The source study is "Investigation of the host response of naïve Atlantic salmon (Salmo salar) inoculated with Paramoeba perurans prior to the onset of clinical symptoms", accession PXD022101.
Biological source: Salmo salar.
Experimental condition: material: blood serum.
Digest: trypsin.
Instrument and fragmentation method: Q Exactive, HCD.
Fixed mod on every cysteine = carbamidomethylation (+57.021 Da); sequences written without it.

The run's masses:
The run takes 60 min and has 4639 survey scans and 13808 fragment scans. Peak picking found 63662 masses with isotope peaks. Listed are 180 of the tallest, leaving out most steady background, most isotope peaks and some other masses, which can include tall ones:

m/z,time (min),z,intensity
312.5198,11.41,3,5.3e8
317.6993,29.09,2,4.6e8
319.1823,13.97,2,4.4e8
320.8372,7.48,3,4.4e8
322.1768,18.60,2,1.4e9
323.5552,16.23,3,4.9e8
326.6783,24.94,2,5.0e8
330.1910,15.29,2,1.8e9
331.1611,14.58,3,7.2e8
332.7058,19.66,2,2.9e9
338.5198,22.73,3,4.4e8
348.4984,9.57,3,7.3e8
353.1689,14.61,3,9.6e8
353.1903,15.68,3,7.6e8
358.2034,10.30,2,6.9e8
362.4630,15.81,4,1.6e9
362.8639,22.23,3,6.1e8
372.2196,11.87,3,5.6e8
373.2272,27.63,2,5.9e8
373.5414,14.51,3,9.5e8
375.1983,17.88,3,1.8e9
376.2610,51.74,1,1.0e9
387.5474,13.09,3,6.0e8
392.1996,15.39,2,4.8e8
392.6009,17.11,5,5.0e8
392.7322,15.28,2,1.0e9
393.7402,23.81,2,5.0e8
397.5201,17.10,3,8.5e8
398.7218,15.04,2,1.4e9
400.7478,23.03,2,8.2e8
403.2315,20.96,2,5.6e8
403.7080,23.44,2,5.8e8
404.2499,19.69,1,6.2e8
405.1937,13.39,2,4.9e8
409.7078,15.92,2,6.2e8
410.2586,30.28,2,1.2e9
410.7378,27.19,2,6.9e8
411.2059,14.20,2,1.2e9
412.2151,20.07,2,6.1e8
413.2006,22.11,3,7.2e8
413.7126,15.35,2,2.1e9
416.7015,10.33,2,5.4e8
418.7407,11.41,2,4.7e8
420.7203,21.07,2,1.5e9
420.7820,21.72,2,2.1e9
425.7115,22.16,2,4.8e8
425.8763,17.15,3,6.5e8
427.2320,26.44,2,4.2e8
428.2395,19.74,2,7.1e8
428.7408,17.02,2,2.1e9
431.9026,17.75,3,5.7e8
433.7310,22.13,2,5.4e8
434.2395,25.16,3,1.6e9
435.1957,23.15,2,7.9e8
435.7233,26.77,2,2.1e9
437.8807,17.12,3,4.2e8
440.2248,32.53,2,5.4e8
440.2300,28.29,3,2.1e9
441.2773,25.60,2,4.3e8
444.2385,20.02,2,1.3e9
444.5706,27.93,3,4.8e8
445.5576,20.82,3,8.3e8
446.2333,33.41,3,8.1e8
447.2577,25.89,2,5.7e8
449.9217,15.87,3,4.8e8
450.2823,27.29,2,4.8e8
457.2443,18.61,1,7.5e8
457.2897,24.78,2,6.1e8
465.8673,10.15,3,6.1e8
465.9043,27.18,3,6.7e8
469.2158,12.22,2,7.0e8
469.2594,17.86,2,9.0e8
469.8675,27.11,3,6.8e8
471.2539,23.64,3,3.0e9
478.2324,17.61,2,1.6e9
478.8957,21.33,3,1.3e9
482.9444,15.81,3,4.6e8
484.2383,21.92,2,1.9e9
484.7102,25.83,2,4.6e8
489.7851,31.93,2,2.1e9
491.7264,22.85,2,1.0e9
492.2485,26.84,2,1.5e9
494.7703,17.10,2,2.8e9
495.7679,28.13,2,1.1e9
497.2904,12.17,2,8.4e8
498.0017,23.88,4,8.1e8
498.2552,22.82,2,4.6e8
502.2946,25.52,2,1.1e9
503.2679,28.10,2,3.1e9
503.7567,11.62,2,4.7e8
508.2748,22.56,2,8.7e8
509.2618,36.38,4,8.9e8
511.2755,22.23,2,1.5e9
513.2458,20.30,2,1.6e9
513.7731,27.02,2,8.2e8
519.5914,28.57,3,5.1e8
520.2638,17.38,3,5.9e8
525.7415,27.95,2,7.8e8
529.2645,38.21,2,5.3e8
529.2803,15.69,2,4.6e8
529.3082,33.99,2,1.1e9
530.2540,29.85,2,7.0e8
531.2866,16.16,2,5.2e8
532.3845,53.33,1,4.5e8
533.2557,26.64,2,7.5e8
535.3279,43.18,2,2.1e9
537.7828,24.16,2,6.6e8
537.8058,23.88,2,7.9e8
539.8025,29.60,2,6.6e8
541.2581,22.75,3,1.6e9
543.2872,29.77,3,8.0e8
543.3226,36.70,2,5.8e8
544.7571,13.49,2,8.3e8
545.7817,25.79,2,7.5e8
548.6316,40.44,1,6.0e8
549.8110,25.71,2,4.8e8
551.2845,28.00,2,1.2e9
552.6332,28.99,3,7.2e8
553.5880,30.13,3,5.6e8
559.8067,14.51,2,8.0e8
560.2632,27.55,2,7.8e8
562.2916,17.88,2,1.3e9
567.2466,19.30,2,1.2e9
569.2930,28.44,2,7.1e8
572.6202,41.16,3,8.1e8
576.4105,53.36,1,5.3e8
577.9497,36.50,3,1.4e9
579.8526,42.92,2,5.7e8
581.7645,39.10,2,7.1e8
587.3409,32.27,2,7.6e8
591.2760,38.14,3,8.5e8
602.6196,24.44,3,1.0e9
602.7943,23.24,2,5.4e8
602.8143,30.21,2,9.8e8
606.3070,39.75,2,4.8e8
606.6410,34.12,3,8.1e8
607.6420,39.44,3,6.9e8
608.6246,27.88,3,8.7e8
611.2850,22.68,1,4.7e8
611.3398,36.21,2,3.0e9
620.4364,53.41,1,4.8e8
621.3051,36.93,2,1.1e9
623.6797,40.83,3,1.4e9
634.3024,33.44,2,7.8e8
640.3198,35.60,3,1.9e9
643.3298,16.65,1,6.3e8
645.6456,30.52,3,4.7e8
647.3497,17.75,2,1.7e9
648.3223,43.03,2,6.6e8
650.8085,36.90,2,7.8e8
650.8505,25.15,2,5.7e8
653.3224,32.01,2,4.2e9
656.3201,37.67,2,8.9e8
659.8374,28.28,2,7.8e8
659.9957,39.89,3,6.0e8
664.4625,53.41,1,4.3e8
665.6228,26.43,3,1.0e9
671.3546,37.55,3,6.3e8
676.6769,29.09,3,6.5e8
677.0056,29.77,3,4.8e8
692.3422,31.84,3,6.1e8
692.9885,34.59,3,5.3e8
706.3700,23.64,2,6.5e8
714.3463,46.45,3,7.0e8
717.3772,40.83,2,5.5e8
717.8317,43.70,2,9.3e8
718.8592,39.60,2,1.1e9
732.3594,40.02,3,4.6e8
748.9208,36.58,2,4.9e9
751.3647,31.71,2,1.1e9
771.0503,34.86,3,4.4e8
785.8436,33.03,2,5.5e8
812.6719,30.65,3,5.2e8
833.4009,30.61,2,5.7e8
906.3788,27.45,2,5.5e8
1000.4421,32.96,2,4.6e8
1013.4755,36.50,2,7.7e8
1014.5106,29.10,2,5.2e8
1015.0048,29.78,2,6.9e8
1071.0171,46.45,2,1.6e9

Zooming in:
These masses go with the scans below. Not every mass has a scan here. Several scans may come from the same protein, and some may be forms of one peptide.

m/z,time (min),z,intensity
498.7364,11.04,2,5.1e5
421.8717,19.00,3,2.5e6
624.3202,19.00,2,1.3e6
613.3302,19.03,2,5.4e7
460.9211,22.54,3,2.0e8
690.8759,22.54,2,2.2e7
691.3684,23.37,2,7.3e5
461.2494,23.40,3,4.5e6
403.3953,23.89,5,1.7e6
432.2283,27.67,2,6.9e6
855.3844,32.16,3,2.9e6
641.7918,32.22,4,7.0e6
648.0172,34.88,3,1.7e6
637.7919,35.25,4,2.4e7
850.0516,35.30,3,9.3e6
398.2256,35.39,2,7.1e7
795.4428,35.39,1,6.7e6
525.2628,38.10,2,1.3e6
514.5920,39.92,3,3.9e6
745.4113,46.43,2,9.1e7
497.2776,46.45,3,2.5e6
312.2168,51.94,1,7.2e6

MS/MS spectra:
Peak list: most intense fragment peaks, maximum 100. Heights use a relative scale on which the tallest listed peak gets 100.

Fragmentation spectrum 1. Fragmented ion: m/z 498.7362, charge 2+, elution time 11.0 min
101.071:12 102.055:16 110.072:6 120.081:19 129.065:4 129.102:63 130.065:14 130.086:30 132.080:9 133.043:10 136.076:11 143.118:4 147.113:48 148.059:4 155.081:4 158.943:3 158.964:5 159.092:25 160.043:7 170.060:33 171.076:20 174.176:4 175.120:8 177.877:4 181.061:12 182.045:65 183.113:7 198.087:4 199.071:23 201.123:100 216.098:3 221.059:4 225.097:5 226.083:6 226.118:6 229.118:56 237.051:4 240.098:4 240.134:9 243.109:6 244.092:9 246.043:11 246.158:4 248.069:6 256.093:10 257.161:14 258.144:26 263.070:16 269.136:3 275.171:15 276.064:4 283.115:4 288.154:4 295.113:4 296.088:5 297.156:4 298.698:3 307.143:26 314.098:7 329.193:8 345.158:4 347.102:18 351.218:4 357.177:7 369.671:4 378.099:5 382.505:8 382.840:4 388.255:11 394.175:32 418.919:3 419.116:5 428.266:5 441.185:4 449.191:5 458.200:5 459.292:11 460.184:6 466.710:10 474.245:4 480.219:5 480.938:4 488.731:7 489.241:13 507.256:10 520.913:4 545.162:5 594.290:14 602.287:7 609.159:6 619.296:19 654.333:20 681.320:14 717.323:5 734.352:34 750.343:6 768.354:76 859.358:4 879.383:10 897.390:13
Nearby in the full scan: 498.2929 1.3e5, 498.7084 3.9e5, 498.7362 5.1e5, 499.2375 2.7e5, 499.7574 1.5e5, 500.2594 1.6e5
Hits:
- VESSSLSCK (99%)
Peak identities: imm(E) 102.055, y1-H2O 129.102, y1-NH3 130.086, imm(C(cam)) 133.043, y1 147.113, a2 201.123, b2 229.118, a3 288.154, y2 307.143, y3 394.175, y4 507.256, y5 594.290, y6 681.320, y7-H2O 750.343, y7 768.354, y8-H2O 879.383, y8 897.390
Likely also present: DM(ox)DCAIQK, charge 2, m/z 498.71; its peaks: b2 263.070, y2 275.171, b3 378.099, y3 388.255, y4 459.292, b5 609.159, y6 734.352

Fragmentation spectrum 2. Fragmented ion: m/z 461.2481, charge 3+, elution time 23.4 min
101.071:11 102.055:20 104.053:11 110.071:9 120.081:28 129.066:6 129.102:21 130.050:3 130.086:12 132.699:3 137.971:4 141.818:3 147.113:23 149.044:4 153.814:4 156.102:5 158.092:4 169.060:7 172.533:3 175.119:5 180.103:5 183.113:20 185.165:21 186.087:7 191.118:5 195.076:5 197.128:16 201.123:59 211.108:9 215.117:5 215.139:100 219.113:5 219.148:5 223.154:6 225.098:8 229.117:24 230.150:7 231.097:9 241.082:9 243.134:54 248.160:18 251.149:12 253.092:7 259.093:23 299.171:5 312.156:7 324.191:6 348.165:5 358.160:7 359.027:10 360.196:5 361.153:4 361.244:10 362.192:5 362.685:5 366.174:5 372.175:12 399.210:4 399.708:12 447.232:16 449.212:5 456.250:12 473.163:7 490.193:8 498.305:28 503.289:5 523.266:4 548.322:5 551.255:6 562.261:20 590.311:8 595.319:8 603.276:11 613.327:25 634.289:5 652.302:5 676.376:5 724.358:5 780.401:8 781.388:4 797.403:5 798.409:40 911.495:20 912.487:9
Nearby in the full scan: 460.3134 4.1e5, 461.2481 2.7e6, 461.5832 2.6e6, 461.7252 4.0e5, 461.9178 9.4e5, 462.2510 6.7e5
Hits:
- LEEVIGQN(deam)HITK (98%)
Peak identities: imm(Q) 101.071, imm(E) 102.055, imm(H) 110.071, y1-H2O 129.102, y1-NH3 130.086, y1 147.113, internal GQ-CO 158.092, internal GQ 186.087, internal EV-CO 201.123, internal EV-H2O 211.108, a2 215.139, internal HI-CO 223.154, internal N(deam)H-CO 225.098, internal EV 229.117, y2-H2O 230.150, internal EE-CO 231.097, internal EE-H2O 241.082, b2 243.134, y2 248.160, internal HI 251.149, internal N(deam)H 253.092, internal EE 259.093, internal IGQ 299.171, internal EEV 358.160, y3 361.244, y6-H2O++ 362.192, y6-NH3++ 362.685, internal N(deam)HI 366.174, b3 372.175, y7++ 399.708, y8++ 456.250, y4 498.305, y5-H2O 595.319, y5 613.327, y6-NH3 724.358, y7-H2O 780.401, y7-NH3 781.388, y7 798.409, y8 911.495

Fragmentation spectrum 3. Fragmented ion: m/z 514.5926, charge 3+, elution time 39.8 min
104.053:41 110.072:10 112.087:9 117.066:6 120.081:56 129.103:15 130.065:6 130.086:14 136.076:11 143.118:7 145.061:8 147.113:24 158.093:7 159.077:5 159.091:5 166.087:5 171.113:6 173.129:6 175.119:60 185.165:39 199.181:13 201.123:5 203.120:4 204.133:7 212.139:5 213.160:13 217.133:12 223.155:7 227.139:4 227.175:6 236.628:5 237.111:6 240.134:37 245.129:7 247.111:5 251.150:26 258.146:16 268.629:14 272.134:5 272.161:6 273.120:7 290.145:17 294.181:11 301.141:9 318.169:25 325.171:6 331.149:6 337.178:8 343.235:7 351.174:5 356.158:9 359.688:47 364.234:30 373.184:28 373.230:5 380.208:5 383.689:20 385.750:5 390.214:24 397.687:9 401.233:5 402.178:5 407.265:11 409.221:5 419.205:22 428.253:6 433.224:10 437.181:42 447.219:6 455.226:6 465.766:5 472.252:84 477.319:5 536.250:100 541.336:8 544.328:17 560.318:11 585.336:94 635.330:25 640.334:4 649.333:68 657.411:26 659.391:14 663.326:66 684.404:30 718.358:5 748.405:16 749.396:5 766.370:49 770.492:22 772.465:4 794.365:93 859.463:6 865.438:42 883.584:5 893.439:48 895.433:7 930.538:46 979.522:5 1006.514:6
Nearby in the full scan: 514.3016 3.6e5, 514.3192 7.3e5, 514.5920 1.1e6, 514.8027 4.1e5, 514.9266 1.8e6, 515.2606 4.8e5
Hits:
- FDRPFMVIVM(ox)DR (99%)
Peak identities: imm(M) 104.053, imm(R-NH3) 112.087, imm(F) 120.081, y1-NH3 158.093, y1 175.119, y4-CH4SO++ 236.628, y4++ 268.629, y2-H2O 272.134, y2-NH3 273.120, y2 290.145, y5++ 325.171, y3-CH4SO 373.184, b6++ 397.687, internal RPF 401.233, b3-NH3 402.178, b3 419.205, y3 437.181, b7++ 447.219, y4-CH4SO 472.252, y4 536.250, y5-CH4SO 585.336, a5 635.330, y10++ 640.334, y5 649.333, b5 663.326, y6-CH4SO 684.404, y6 748.405, a6 766.370, b6 794.365, a7 865.438, b7 893.439, b8 1006.514
Likely also present: GSLIIHLFK, charge 2, m/z 514.32; its peaks: b2 145.061, y1 147.113, b3 258.146, y2 294.181, y3 407.265, y4 544.328, y5 657.411, y6 770.492

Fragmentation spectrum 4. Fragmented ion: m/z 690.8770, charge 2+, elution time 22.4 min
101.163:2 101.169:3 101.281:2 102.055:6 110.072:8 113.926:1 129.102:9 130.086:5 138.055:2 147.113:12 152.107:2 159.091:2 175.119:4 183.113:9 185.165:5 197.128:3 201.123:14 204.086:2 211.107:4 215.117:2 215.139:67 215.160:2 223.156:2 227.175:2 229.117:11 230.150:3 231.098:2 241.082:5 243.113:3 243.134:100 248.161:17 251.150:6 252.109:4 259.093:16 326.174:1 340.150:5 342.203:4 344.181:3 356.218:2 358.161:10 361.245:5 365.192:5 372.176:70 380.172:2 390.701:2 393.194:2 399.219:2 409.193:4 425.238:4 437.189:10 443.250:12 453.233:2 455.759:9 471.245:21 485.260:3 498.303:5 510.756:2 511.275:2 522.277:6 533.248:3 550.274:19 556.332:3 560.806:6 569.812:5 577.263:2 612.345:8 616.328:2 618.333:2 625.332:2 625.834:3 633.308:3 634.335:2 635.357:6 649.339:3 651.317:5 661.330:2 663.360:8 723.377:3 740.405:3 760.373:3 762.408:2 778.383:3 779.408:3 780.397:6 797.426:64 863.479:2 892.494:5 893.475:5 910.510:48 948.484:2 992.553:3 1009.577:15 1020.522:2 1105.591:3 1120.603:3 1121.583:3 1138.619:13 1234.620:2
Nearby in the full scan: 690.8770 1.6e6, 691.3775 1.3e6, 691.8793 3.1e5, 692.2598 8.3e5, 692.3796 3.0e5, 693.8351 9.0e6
Against scan 2, the neutral mass is about 0.98 Da lighter. Shared peaks include that scan's b2, b3, y1, y2, y3 and y4. Moved by the same mass, divided by the ion's charge: scan 2's y5 to 612.345, y7 to 797.426, y7++ to 399.219, y8 to 910.510, y8++ to 455.759.
Hits:
- LEEVIGQNHITK (99%)
Peak identities: imm(E) 102.055, imm(H) 110.072, y1-H2O 129.102, y1-NH3 130.086, y1 147.113, internal EV-CO 201.123, internal EV-H2O 211.107, a2 215.139, internal HI-CO 223.156, internal EV 229.117, y2-H2O 230.150, internal EE-CO 231.098, internal EE-H2O 241.082, b2 243.134, y2 248.161, internal HI 251.150, internal NH 252.109, internal EE 259.093, internal EEV-H2O 340.150, internal EVI 342.203, a3 344.181, internal EEV 358.161, y3 361.245, internal NHI 365.192, b3 372.176, y7-NH3++ 390.701, y7++ 399.219, internal GQNH 437.189, a4 443.250, b4-H2O 453.233, y8++ 455.759, b4 471.245, y4 498.303, b9++ 510.756, y10-H2O++ 560.806, y10++ 569.812, y5 612.345, y11-H2O++ 625.332, y11-H2O++ isotope 625.834, y11++ 634.335, y6-NH3 723.377, y6 740.405, y7-H2O 779.408, y7-NH3 780.397, y7 797.426, y8-H2O 892.494, y8-NH3 893.475, y8 910.510, y9-NH3 992.553, y9 1009.577, y10-H2O 1120.603, y10 1138.619

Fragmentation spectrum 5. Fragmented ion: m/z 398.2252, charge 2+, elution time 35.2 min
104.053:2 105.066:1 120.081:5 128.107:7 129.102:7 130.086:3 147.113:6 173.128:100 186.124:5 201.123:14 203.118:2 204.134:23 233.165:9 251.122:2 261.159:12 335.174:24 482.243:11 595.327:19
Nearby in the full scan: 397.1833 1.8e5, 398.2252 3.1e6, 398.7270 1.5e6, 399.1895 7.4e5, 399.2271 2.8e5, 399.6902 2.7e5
Hits:
- SILFMGK (99%)
Peak identities: imm(M) 104.053, imm(F) 120.081, y1-H2O 129.102, y1-NH3 130.086, y1 147.113, a2 173.128, y2-H2O 186.124, b2 201.123, y2 204.134, internal LF-CO 233.165, internal LF 261.159, y3 335.174, y4 482.243, y5 595.327

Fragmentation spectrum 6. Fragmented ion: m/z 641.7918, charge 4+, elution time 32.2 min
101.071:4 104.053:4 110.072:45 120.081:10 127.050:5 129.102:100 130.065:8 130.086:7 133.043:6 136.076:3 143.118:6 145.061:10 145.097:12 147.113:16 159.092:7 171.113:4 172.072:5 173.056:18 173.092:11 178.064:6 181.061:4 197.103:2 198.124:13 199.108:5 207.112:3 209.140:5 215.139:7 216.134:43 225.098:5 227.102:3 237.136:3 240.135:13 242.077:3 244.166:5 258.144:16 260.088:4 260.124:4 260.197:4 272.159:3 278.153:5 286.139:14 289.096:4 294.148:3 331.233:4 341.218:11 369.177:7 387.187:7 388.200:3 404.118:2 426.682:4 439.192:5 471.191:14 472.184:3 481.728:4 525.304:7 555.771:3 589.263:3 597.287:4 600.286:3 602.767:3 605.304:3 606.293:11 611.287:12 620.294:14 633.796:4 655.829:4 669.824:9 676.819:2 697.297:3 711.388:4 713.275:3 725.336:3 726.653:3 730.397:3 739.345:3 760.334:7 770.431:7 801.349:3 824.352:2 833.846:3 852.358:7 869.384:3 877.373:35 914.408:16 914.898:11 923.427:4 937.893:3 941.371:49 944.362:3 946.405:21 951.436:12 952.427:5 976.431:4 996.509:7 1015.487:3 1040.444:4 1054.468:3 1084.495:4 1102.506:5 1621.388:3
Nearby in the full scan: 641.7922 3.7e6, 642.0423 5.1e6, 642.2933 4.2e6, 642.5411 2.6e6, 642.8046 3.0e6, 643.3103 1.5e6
Hits:
- DGITASKPEGTGWSHVPMCM(ox)QMK (75%)
- DGITASKPEGTGWSHVPM(ox)CMQMK (10%)
Peak identities for the leading candidate: imm(Q) 101.071, imm(M) 104.053, imm(H) 110.072, y1-H2O 129.102, y1-NH3 130.086, imm(C(cam)) 133.043, a2 145.061, y1 147.113, imm(W) 159.092, b2 173.056, a3 258.144, internal TAS 260.124, internal GIT 272.159, y2 278.153, b3 286.139, b4-H2O 369.177, b4 387.187, y3-H2O 388.200, y7-CH4SO++ 439.192, y7++ 471.191, y9++ 589.263, y5 713.275, y19+++ 726.653, y20+++ 760.334, y14-H2O++ 824.352, y7-CH4SO 877.373, y16-CH4SO++ 914.408, y16-NH3++ 937.893, y7 941.371, y16++ 946.405, y8 1040.444

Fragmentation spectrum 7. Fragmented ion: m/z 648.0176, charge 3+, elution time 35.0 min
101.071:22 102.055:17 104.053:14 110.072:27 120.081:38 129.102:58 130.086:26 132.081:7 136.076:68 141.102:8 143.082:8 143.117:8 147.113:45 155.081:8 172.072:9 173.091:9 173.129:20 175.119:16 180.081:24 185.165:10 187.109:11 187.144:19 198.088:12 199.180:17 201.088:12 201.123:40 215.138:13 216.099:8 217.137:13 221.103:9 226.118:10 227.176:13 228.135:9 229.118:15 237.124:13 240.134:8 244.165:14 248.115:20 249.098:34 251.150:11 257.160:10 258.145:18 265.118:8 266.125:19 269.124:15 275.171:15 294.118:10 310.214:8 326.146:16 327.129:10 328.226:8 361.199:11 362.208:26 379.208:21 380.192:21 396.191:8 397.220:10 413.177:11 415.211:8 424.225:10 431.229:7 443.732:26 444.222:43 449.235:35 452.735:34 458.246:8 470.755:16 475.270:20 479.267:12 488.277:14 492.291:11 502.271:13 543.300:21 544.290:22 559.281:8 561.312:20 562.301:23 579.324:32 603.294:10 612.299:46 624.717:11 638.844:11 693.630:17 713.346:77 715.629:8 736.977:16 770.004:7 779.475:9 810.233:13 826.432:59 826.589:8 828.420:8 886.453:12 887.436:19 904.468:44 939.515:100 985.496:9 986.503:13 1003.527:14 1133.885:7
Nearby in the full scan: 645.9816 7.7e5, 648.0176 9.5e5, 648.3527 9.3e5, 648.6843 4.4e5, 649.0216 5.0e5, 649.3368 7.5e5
Hits:
- QHLLSPGNGVLLTYSSQK (99%)
Peak identities: a1 101.071, imm(H) 110.072, y1-H2O 129.102, y1-NH3 130.086, imm(Y) 136.076, y1 147.113, internal PG 155.081, internal GN 172.072, y3-NH3++ 173.091, internal LS-CO 173.129, internal LT-CO 187.144, internal SQ-H2O 198.088, internal LL-CO 199.180, internal LS 201.123, internal LT 215.138, internal SQ 216.099, internal LL 227.176, internal TY-CO 237.124, b2-H2O 248.115, b2-NH3 249.098, internal HL 251.150, y2-H2O 257.160, y2-NH3 258.145, internal TY 265.118, b2 266.125, internal PGN 269.124, y2 275.171, internal LLT-H2O 310.214, internal PGNG 326.146, internal LLT 328.226, b3-H2O 361.199, b3 379.208, b8++ 424.225, y4-H2O 431.229, b9-H2O++ 443.732, b9-NH3++ 444.222, y4 449.235, b9++ 452.735, b4-NH3 475.270, b4 492.291, b10++ 502.271, b5-H2O 561.312, b5-NH3 562.301, b5 579.324, y5 612.299, y6 713.346, y7 826.432, b9-H2O 886.453, b9-NH3 887.436, b9 904.468, y8 939.515, b10-NH3 986.503, b10 1003.527

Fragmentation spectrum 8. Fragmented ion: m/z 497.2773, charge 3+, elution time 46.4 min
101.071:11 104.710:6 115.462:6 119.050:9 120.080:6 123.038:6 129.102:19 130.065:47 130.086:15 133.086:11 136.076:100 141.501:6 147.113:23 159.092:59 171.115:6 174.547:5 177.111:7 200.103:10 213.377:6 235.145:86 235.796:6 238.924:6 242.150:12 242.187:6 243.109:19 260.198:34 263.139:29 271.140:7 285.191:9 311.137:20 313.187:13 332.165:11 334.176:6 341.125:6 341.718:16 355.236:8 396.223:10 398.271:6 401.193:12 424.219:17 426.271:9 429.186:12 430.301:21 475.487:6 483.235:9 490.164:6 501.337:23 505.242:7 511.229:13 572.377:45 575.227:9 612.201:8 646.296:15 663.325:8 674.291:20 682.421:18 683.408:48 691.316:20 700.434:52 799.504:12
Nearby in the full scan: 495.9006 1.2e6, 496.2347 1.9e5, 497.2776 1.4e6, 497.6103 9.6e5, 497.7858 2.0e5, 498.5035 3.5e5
Hits:
- YVAGNWVQAAGLLK (99%)
Peak identities: imm(Q) 101.071, y1-H2O 129.102, y1-NH3 130.086, imm(Y) 136.076, y1 147.113, imm(W) 159.092, internal QA 200.103, a2 235.145, internal AGL 242.150, y2-H2O 242.187, internal AGN 243.109, y2 260.198, b2 263.139, internal QAA 271.140, internal AAGL 313.187, b3 334.176, internal AGLL 355.236, internal AGNW 429.186, y4 430.301, y5 501.337, b5 505.242, y6 572.377, a6 663.325, b6-NH3 674.291, y7-NH3 683.408, b6 691.316, y7 700.434, y8 799.504

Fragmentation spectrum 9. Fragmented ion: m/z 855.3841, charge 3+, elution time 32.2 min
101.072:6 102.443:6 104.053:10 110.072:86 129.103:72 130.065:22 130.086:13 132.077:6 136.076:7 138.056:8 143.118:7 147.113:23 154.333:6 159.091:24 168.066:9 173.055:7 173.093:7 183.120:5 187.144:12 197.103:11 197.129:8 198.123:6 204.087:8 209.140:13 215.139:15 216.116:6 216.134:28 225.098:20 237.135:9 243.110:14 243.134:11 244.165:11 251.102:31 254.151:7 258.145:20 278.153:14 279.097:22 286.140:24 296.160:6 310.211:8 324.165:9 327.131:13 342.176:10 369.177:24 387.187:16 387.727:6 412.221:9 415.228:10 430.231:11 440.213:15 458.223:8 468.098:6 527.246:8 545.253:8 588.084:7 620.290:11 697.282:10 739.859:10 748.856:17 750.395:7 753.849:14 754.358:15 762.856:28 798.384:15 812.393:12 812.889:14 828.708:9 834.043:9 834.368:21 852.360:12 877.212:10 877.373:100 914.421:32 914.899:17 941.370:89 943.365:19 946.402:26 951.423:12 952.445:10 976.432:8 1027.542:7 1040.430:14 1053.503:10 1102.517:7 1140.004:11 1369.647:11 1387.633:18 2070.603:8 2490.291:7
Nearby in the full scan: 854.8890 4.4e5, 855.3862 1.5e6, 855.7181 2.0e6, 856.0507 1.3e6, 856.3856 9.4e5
Hits:
- DGITASKPEGTGWSHVPM(ox)CMQMK (95%)
Peak identities: imm(Q) 101.072, imm(M) 104.053, imm(H) 110.072, y1-H2O 129.103, y1-NH3 130.086, y1 147.113, imm(W) 159.091, b2 173.055, a3 258.145, y2 278.153, b3 286.140, internal SHV 324.165, b4-H2O 369.177, b4 387.187, internal KPEG 412.221, a5 430.231, b5-H2O 440.213, b5 458.223, b6-H2O 527.246, b6 545.253, y5 697.282, b15-H2O++ 753.849, b15-H2O++ isotope 754.358, b15++ 762.856, b16++ 812.393, b16++ isotope 812.889, y7-CH4SO 877.373, y7 941.370, y16++ 946.402, y8 1040.430, y20++ 1140.004, b14-H2O 1369.647, b14 1387.633

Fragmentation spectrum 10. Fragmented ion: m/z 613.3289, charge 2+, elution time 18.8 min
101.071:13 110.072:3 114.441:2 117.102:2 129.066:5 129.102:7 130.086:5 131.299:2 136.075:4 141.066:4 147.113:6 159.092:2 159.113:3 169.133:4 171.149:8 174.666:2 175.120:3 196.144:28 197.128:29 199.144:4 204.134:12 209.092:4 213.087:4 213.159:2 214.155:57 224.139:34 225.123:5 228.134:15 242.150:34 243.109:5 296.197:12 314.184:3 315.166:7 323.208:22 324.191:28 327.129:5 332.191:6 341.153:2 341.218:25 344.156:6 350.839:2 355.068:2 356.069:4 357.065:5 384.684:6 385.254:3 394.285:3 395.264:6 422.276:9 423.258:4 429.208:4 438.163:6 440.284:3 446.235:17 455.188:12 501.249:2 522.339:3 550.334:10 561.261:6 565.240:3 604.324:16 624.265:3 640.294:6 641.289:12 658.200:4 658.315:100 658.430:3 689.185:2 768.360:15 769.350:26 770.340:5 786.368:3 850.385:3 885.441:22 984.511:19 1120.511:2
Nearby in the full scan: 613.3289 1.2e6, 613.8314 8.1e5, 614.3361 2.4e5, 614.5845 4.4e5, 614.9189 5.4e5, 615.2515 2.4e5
Hits:
- QLVVQPDNQGK (99%)
Peak identities: a1 101.071, y1-H2O 129.102, y1-NH3 130.086, y1 147.113, internal VV-CO 171.149, internal VV 199.144, y2 204.134, internal PD 213.087, internal LV 213.159, a2 214.155, b2-H2O 224.139, b2-NH3 225.123, internal VQ 228.134, b2 242.150, internal NQ 243.109, y3-H2O 314.184, y3-NH3 315.166, b3-H2O 323.208, b3-NH3 324.191, internal PDN 327.129, y3 332.191, b3 341.218, y7-H2O++ 384.684, b4-H2O 422.276, b4-NH3 423.258, y4-NH3 429.208, b4 440.284, y4 446.235, internal QPDN 455.188, b5-H2O 550.334, y5 561.261, precursor-H2O++ 604.324, y6-NH3 641.289, y6 658.315, y7-H2O 768.360, y7-NH3 769.350, y7 786.368, y8 885.441, y9 984.511

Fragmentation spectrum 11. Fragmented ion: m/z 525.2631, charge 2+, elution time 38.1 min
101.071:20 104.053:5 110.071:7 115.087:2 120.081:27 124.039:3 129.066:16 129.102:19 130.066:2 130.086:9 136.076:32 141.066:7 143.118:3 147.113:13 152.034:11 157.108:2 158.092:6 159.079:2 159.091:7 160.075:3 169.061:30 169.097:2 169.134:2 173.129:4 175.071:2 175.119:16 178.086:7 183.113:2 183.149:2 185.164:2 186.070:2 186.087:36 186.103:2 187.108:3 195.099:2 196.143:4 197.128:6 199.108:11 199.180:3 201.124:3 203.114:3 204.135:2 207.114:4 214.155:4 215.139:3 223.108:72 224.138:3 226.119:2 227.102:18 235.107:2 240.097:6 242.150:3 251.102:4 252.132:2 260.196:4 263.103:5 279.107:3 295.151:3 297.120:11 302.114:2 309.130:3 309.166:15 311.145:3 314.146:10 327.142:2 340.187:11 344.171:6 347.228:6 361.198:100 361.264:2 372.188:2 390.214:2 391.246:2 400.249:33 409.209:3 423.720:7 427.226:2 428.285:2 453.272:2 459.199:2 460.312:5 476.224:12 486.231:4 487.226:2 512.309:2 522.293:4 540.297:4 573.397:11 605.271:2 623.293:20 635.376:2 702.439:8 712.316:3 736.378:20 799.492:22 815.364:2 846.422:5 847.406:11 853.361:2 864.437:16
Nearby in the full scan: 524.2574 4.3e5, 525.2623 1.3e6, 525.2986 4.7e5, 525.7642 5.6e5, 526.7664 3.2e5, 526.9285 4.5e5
Hits:
- GQQLFDWR (99%)
Peak identities: imm(Q) 101.071, imm(F) 120.081, y1-H2O 157.108, a2 158.092, imm(W) 159.091, b2-NH3 169.061, y1 175.119, b2 186.087, internal QL-CO 214.155, internal FD-CO 235.107, internal QL 242.150, internal FD 263.103, b3-NH3 297.120, internal DW 302.114, b3 314.146, y2-NH3 344.171, y2 361.198, y6-H2O++ 423.720, b4 427.226, y3-NH3 459.199, y3 476.224, y4 623.293, y5 736.378, y6-H2O 846.422, y6-NH3 847.406, y6 864.437
Likely also present: SYPEILSLK, charge 2, m/z 525.30; its peaks: y1 147.113, b2 251.102, y2 260.196, y3 347.228, y4 460.312, y5 573.397, y6 702.439, y7 799.492

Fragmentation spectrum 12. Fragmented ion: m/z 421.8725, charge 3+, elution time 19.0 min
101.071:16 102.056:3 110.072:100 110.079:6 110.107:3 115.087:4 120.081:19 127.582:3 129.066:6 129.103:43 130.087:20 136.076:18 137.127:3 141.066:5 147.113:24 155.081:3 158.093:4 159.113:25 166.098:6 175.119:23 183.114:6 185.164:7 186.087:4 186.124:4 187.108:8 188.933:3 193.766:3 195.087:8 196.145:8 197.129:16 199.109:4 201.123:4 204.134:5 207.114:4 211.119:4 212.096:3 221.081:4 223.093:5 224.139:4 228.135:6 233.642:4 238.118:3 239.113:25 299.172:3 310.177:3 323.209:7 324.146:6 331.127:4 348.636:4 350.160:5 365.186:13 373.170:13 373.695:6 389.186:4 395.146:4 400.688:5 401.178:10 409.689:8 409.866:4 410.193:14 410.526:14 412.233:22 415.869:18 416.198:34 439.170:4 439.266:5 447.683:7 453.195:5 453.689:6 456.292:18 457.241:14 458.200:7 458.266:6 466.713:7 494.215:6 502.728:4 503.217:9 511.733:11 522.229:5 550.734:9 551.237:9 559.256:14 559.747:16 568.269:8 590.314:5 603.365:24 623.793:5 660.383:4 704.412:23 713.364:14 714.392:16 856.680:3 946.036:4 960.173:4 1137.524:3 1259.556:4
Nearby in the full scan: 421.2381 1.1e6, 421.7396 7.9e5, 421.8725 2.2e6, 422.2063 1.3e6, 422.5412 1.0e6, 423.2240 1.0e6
Hits:
- QLVVQPDNQGK with a calcium ion in place of two protons (+37.947 Da) (unlocalised) (60%)
- QLREEM(ox)EQGK (5%)
Peak identities for the leading candidate: a1 101.071, y1-H2O 129.103, y1-NH3 130.087, y1 147.113, y2-H2O 186.124, y2-NH3 187.108, y2 204.134, b2-H2O 224.139, b3-H2O 323.209, y6++ 348.636, precursor-H2O+++ 415.869, precursor-NH3+++ 416.198, y8-H2O++ 453.195, y8-NH3++ 453.689, y9-H2O++ 502.728, y9-NH3++ 503.217, y9++ 511.733, y10++ 568.269

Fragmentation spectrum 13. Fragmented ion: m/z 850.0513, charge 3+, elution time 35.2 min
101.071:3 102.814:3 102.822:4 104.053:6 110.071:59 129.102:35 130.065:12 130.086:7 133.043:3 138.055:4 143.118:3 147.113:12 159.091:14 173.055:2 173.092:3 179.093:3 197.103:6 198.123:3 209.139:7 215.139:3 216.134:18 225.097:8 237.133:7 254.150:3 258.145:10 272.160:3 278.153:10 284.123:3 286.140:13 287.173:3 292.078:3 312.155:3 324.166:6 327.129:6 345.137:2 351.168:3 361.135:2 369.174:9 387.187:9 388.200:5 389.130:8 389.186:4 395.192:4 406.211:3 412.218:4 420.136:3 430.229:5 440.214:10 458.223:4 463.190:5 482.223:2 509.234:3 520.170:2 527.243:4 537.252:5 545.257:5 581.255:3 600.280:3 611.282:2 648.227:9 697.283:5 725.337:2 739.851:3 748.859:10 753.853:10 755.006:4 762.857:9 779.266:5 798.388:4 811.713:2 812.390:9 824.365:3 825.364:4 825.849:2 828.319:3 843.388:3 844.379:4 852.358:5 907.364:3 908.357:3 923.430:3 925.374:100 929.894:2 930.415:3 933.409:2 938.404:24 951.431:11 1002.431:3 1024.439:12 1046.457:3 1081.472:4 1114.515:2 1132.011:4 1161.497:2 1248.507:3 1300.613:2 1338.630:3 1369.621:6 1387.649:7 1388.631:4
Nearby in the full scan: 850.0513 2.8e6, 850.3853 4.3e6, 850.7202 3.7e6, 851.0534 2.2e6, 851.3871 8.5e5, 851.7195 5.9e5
Compared with scan 9, this peptide measures about 16.00 Da lighter. Recurring here: scan 9's b5, b6, b14, b15++, b16++, y1, y2 and y5. Shifted by that mass, divided by the ion's charge: scan 9's y7 to 925.374, y8 to 1024.439, y16++ to 938.404, y20++ to 1132.011.
Hits:
- DGITASKPEGTGWSHVPMCMQMK (99%)
Peak identities: imm(Q) 101.071, imm(M) 104.053, imm(H) 110.071, y1-H2O 129.102, y1-NH3 130.086, imm(C(cam)) 133.043, y1 147.113, imm(W) 159.091, b2 173.055, internal TA 173.092, internal SH-CO 197.103, internal SK-H2O 198.123, internal HV-CO 209.139, internal IT 215.139, internal SK 216.134, internal SH 225.097, internal HV 237.133, internal GIT-H2O 254.150, a3 258.145, internal GIT 272.160, y2 278.153, internal PEG 284.123, b3 286.140, internal ASK 287.173, internal MC 292.078, internal SHV 324.166, internal EGTG 345.137, b4-H2O 369.174, b4 387.187, y3-H2O 388.200, internal PMC 389.130, y3-NH3 389.186, y3 406.211, internal KPEG 412.218, internal CMQ 420.136, a5 430.229, b5-H2O 440.214, b5 458.223, y7++ 463.190, internal PMCM 520.170, b6-H2O 527.243, y4 537.252, b6 545.257, y9++ 581.255, internal PMCMQ 648.227, y5 697.283, b15-H2O++ 753.853, y20+++ 755.006, b15++ 762.857, internal PMCMQM 779.266, y22+++ 811.713, b16++ 812.390, y14++ 825.364, y6 828.319, precursor-NH3+++ 844.379, y7-NH3 908.357, y7 925.374, y16-NH3++ 929.894, y16++ 938.404, y8 1024.439, y20++ 1132.011, y9 1161.497, b13 1300.613, b14 1387.649

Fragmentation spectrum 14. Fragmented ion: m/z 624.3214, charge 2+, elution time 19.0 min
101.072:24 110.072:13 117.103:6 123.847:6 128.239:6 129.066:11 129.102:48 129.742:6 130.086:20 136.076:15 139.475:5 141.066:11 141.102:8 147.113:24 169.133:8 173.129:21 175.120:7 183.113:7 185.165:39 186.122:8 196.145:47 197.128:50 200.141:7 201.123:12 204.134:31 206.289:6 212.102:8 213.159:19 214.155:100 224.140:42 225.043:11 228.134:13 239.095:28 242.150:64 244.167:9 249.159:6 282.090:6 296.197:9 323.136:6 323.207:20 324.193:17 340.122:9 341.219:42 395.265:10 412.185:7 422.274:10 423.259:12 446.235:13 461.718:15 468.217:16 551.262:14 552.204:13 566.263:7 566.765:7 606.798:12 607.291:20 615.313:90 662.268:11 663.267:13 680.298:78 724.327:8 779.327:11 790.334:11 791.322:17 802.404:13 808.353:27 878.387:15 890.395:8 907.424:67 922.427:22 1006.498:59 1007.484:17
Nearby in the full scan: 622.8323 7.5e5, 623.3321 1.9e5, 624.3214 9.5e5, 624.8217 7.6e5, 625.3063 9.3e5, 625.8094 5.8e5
Against scan 10, this peptide measures about 21.99 Da heavier. The peaks in common include that scan's b2, b3, y1, y2 and y4. Moved by the same mass: that scan's y6 to 680.298, y7 to 808.353, y8 to 907.424, y9 to 1006.498.
Hits:
- QLVVQPDNQGK + a sodium ion in place of a proton (+21.982 Da) (site open) (90%)
Peak identities: a1 101.072, y1-H2O 129.102, y1-NH3 130.086, y1 147.113, internal LV-CO 185.165, y2-H2O 186.122, internal VQ-CO 200.141, y2 204.134, internal LV 213.159, a2 214.155, b2-H2O 224.140, internal VQ 228.134, b2 242.150, b3-H2O 323.207, b3-NH3 324.193, b3 341.219, b4-H2O 422.274, b4-NH3 423.259, y4 446.235, precursor-H2O++ 615.313, y6-NH3 663.267, y6 680.298, y7-NH3 791.322, b7 802.404, y7 808.353, y8-NH3 890.395, y8 907.424, y9 1006.498

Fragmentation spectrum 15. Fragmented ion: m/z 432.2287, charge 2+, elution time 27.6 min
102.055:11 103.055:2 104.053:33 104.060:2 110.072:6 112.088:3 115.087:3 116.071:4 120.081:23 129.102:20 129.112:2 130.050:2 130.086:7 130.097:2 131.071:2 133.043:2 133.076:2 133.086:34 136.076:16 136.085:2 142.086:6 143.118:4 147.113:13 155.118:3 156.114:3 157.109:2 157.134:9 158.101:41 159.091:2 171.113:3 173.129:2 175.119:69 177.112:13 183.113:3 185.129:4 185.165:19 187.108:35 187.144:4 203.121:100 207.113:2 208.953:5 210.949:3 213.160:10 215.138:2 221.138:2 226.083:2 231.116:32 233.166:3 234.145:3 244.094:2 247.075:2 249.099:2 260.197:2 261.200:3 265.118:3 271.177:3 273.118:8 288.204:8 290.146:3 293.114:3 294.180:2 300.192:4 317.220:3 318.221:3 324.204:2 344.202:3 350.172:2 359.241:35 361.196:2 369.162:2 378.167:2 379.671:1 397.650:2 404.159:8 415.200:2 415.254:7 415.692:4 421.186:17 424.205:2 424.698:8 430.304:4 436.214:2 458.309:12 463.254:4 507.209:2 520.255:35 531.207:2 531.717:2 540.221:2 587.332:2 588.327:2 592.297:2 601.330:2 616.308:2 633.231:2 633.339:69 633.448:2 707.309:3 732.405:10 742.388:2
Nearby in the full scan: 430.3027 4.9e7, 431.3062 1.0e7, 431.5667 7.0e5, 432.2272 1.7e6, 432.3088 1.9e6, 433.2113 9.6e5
Hits:
- MVIVMDR (99%)
Peak identities: imm(M) 104.053, imm(R-NH3) 112.088, imm(R) 129.112, y1-H2O 157.109, y1 175.119, internal VI-CO 185.165, a2 203.121, internal VI 213.160, b2 231.116, internal MD 247.075, y2-NH3 273.118, y2 290.146, b3 344.202, y3-NH3 404.159, y3 421.186, y4 520.255, y5-NH3 616.308, y5 633.339, y6 732.405

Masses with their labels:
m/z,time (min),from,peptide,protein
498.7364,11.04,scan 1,VESSSLSCK,adamts13
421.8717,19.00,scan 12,QLVVQPDNQGK + a calcium ion in place of two protons (+37.947 Da) (site open) (uncertain),"Thyroxine-binding globulin (A0A1S3NL72), if the peptide is right"
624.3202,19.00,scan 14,QLVVQPDNQGK with a sodium ion in place of a proton (+21.982 Da) (unlocalised),Thyroxine-binding globulin (A0A1S3NL72)
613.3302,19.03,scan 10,QLVVQPDNQGK,Thyroxine-binding globulin (A0A1S3NL72)
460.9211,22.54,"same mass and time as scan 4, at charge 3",LEEVIGQNHITK,Thyroxine-binding globulin (A0A1S3NL72)
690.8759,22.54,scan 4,LEEVIGQNHITK,Thyroxine-binding globulin (A0A1S3NL72)
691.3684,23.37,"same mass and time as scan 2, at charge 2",LEEVIGQN(deam)HITK,Thyroxine-binding globulin (A0A1S3NL72)
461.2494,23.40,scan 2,LEEVIGQN(deam)HITK,Thyroxine-binding globulin (A0A1S3NL72)
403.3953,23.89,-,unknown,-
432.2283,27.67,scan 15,MVIVMDR,Thyroxine-binding globulin (A0A1S3NL72)
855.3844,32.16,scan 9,DGITASKPEGTGWSHVPM(ox)CMQMK,fel
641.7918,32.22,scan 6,DGITASKPEGTGWSHVPMCM(ox)QMK (site uncertain),fel
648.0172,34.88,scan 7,QHLLSPGNGVLLTYSSQK,adamts13
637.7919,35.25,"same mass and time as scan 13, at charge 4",DGITASKPEGTGWSHVPMCMQMK,fel
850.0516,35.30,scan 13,DGITASKPEGTGWSHVPMCMQMK,fel
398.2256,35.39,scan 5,SILFMGK,Thyroxine-binding globulin (A0A1S3NL72)
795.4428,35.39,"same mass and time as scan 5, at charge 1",SILFMGK,Thyroxine-binding globulin (A0A1S3NL72)
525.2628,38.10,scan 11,GQQLFDWR,adamts13
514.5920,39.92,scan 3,FDRPFMVIVM(ox)DR,Thyroxine-binding globulin (A0A1S3NL72)
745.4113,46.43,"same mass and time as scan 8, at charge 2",YVAGNWVQAAGLLK,fel
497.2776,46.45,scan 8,YVAGNWVQAAGLLK,fel
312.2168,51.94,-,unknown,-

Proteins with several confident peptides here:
- Scans 1, 7 and 11: 3 peptides of A disintegrin and metalloproteinase with thrombospondin motifs 13 (adamts13, A0A1S3NJZ7). These scans cover residues 1374-1382, 1418-1435 and 1518-1525 of its 1555 residues.
- Scans 2, 3, 4, 5, 10, 14 and 15: 5 peptides of Thyroxine-binding globulin (LOC106580072, A0A1S3NL72). These scans cover residues 82-92, 305-316, 410-421 and 425-431 of its 438 residues. Scan 12 may belong here too.
- Scans 6, 8, 9 and 13: 2 peptides of Fish-egg lectin isoform X1 (fel, A0ABM3F1X3). These scans cover residues 87-100 and 210-232 of its 255 residues.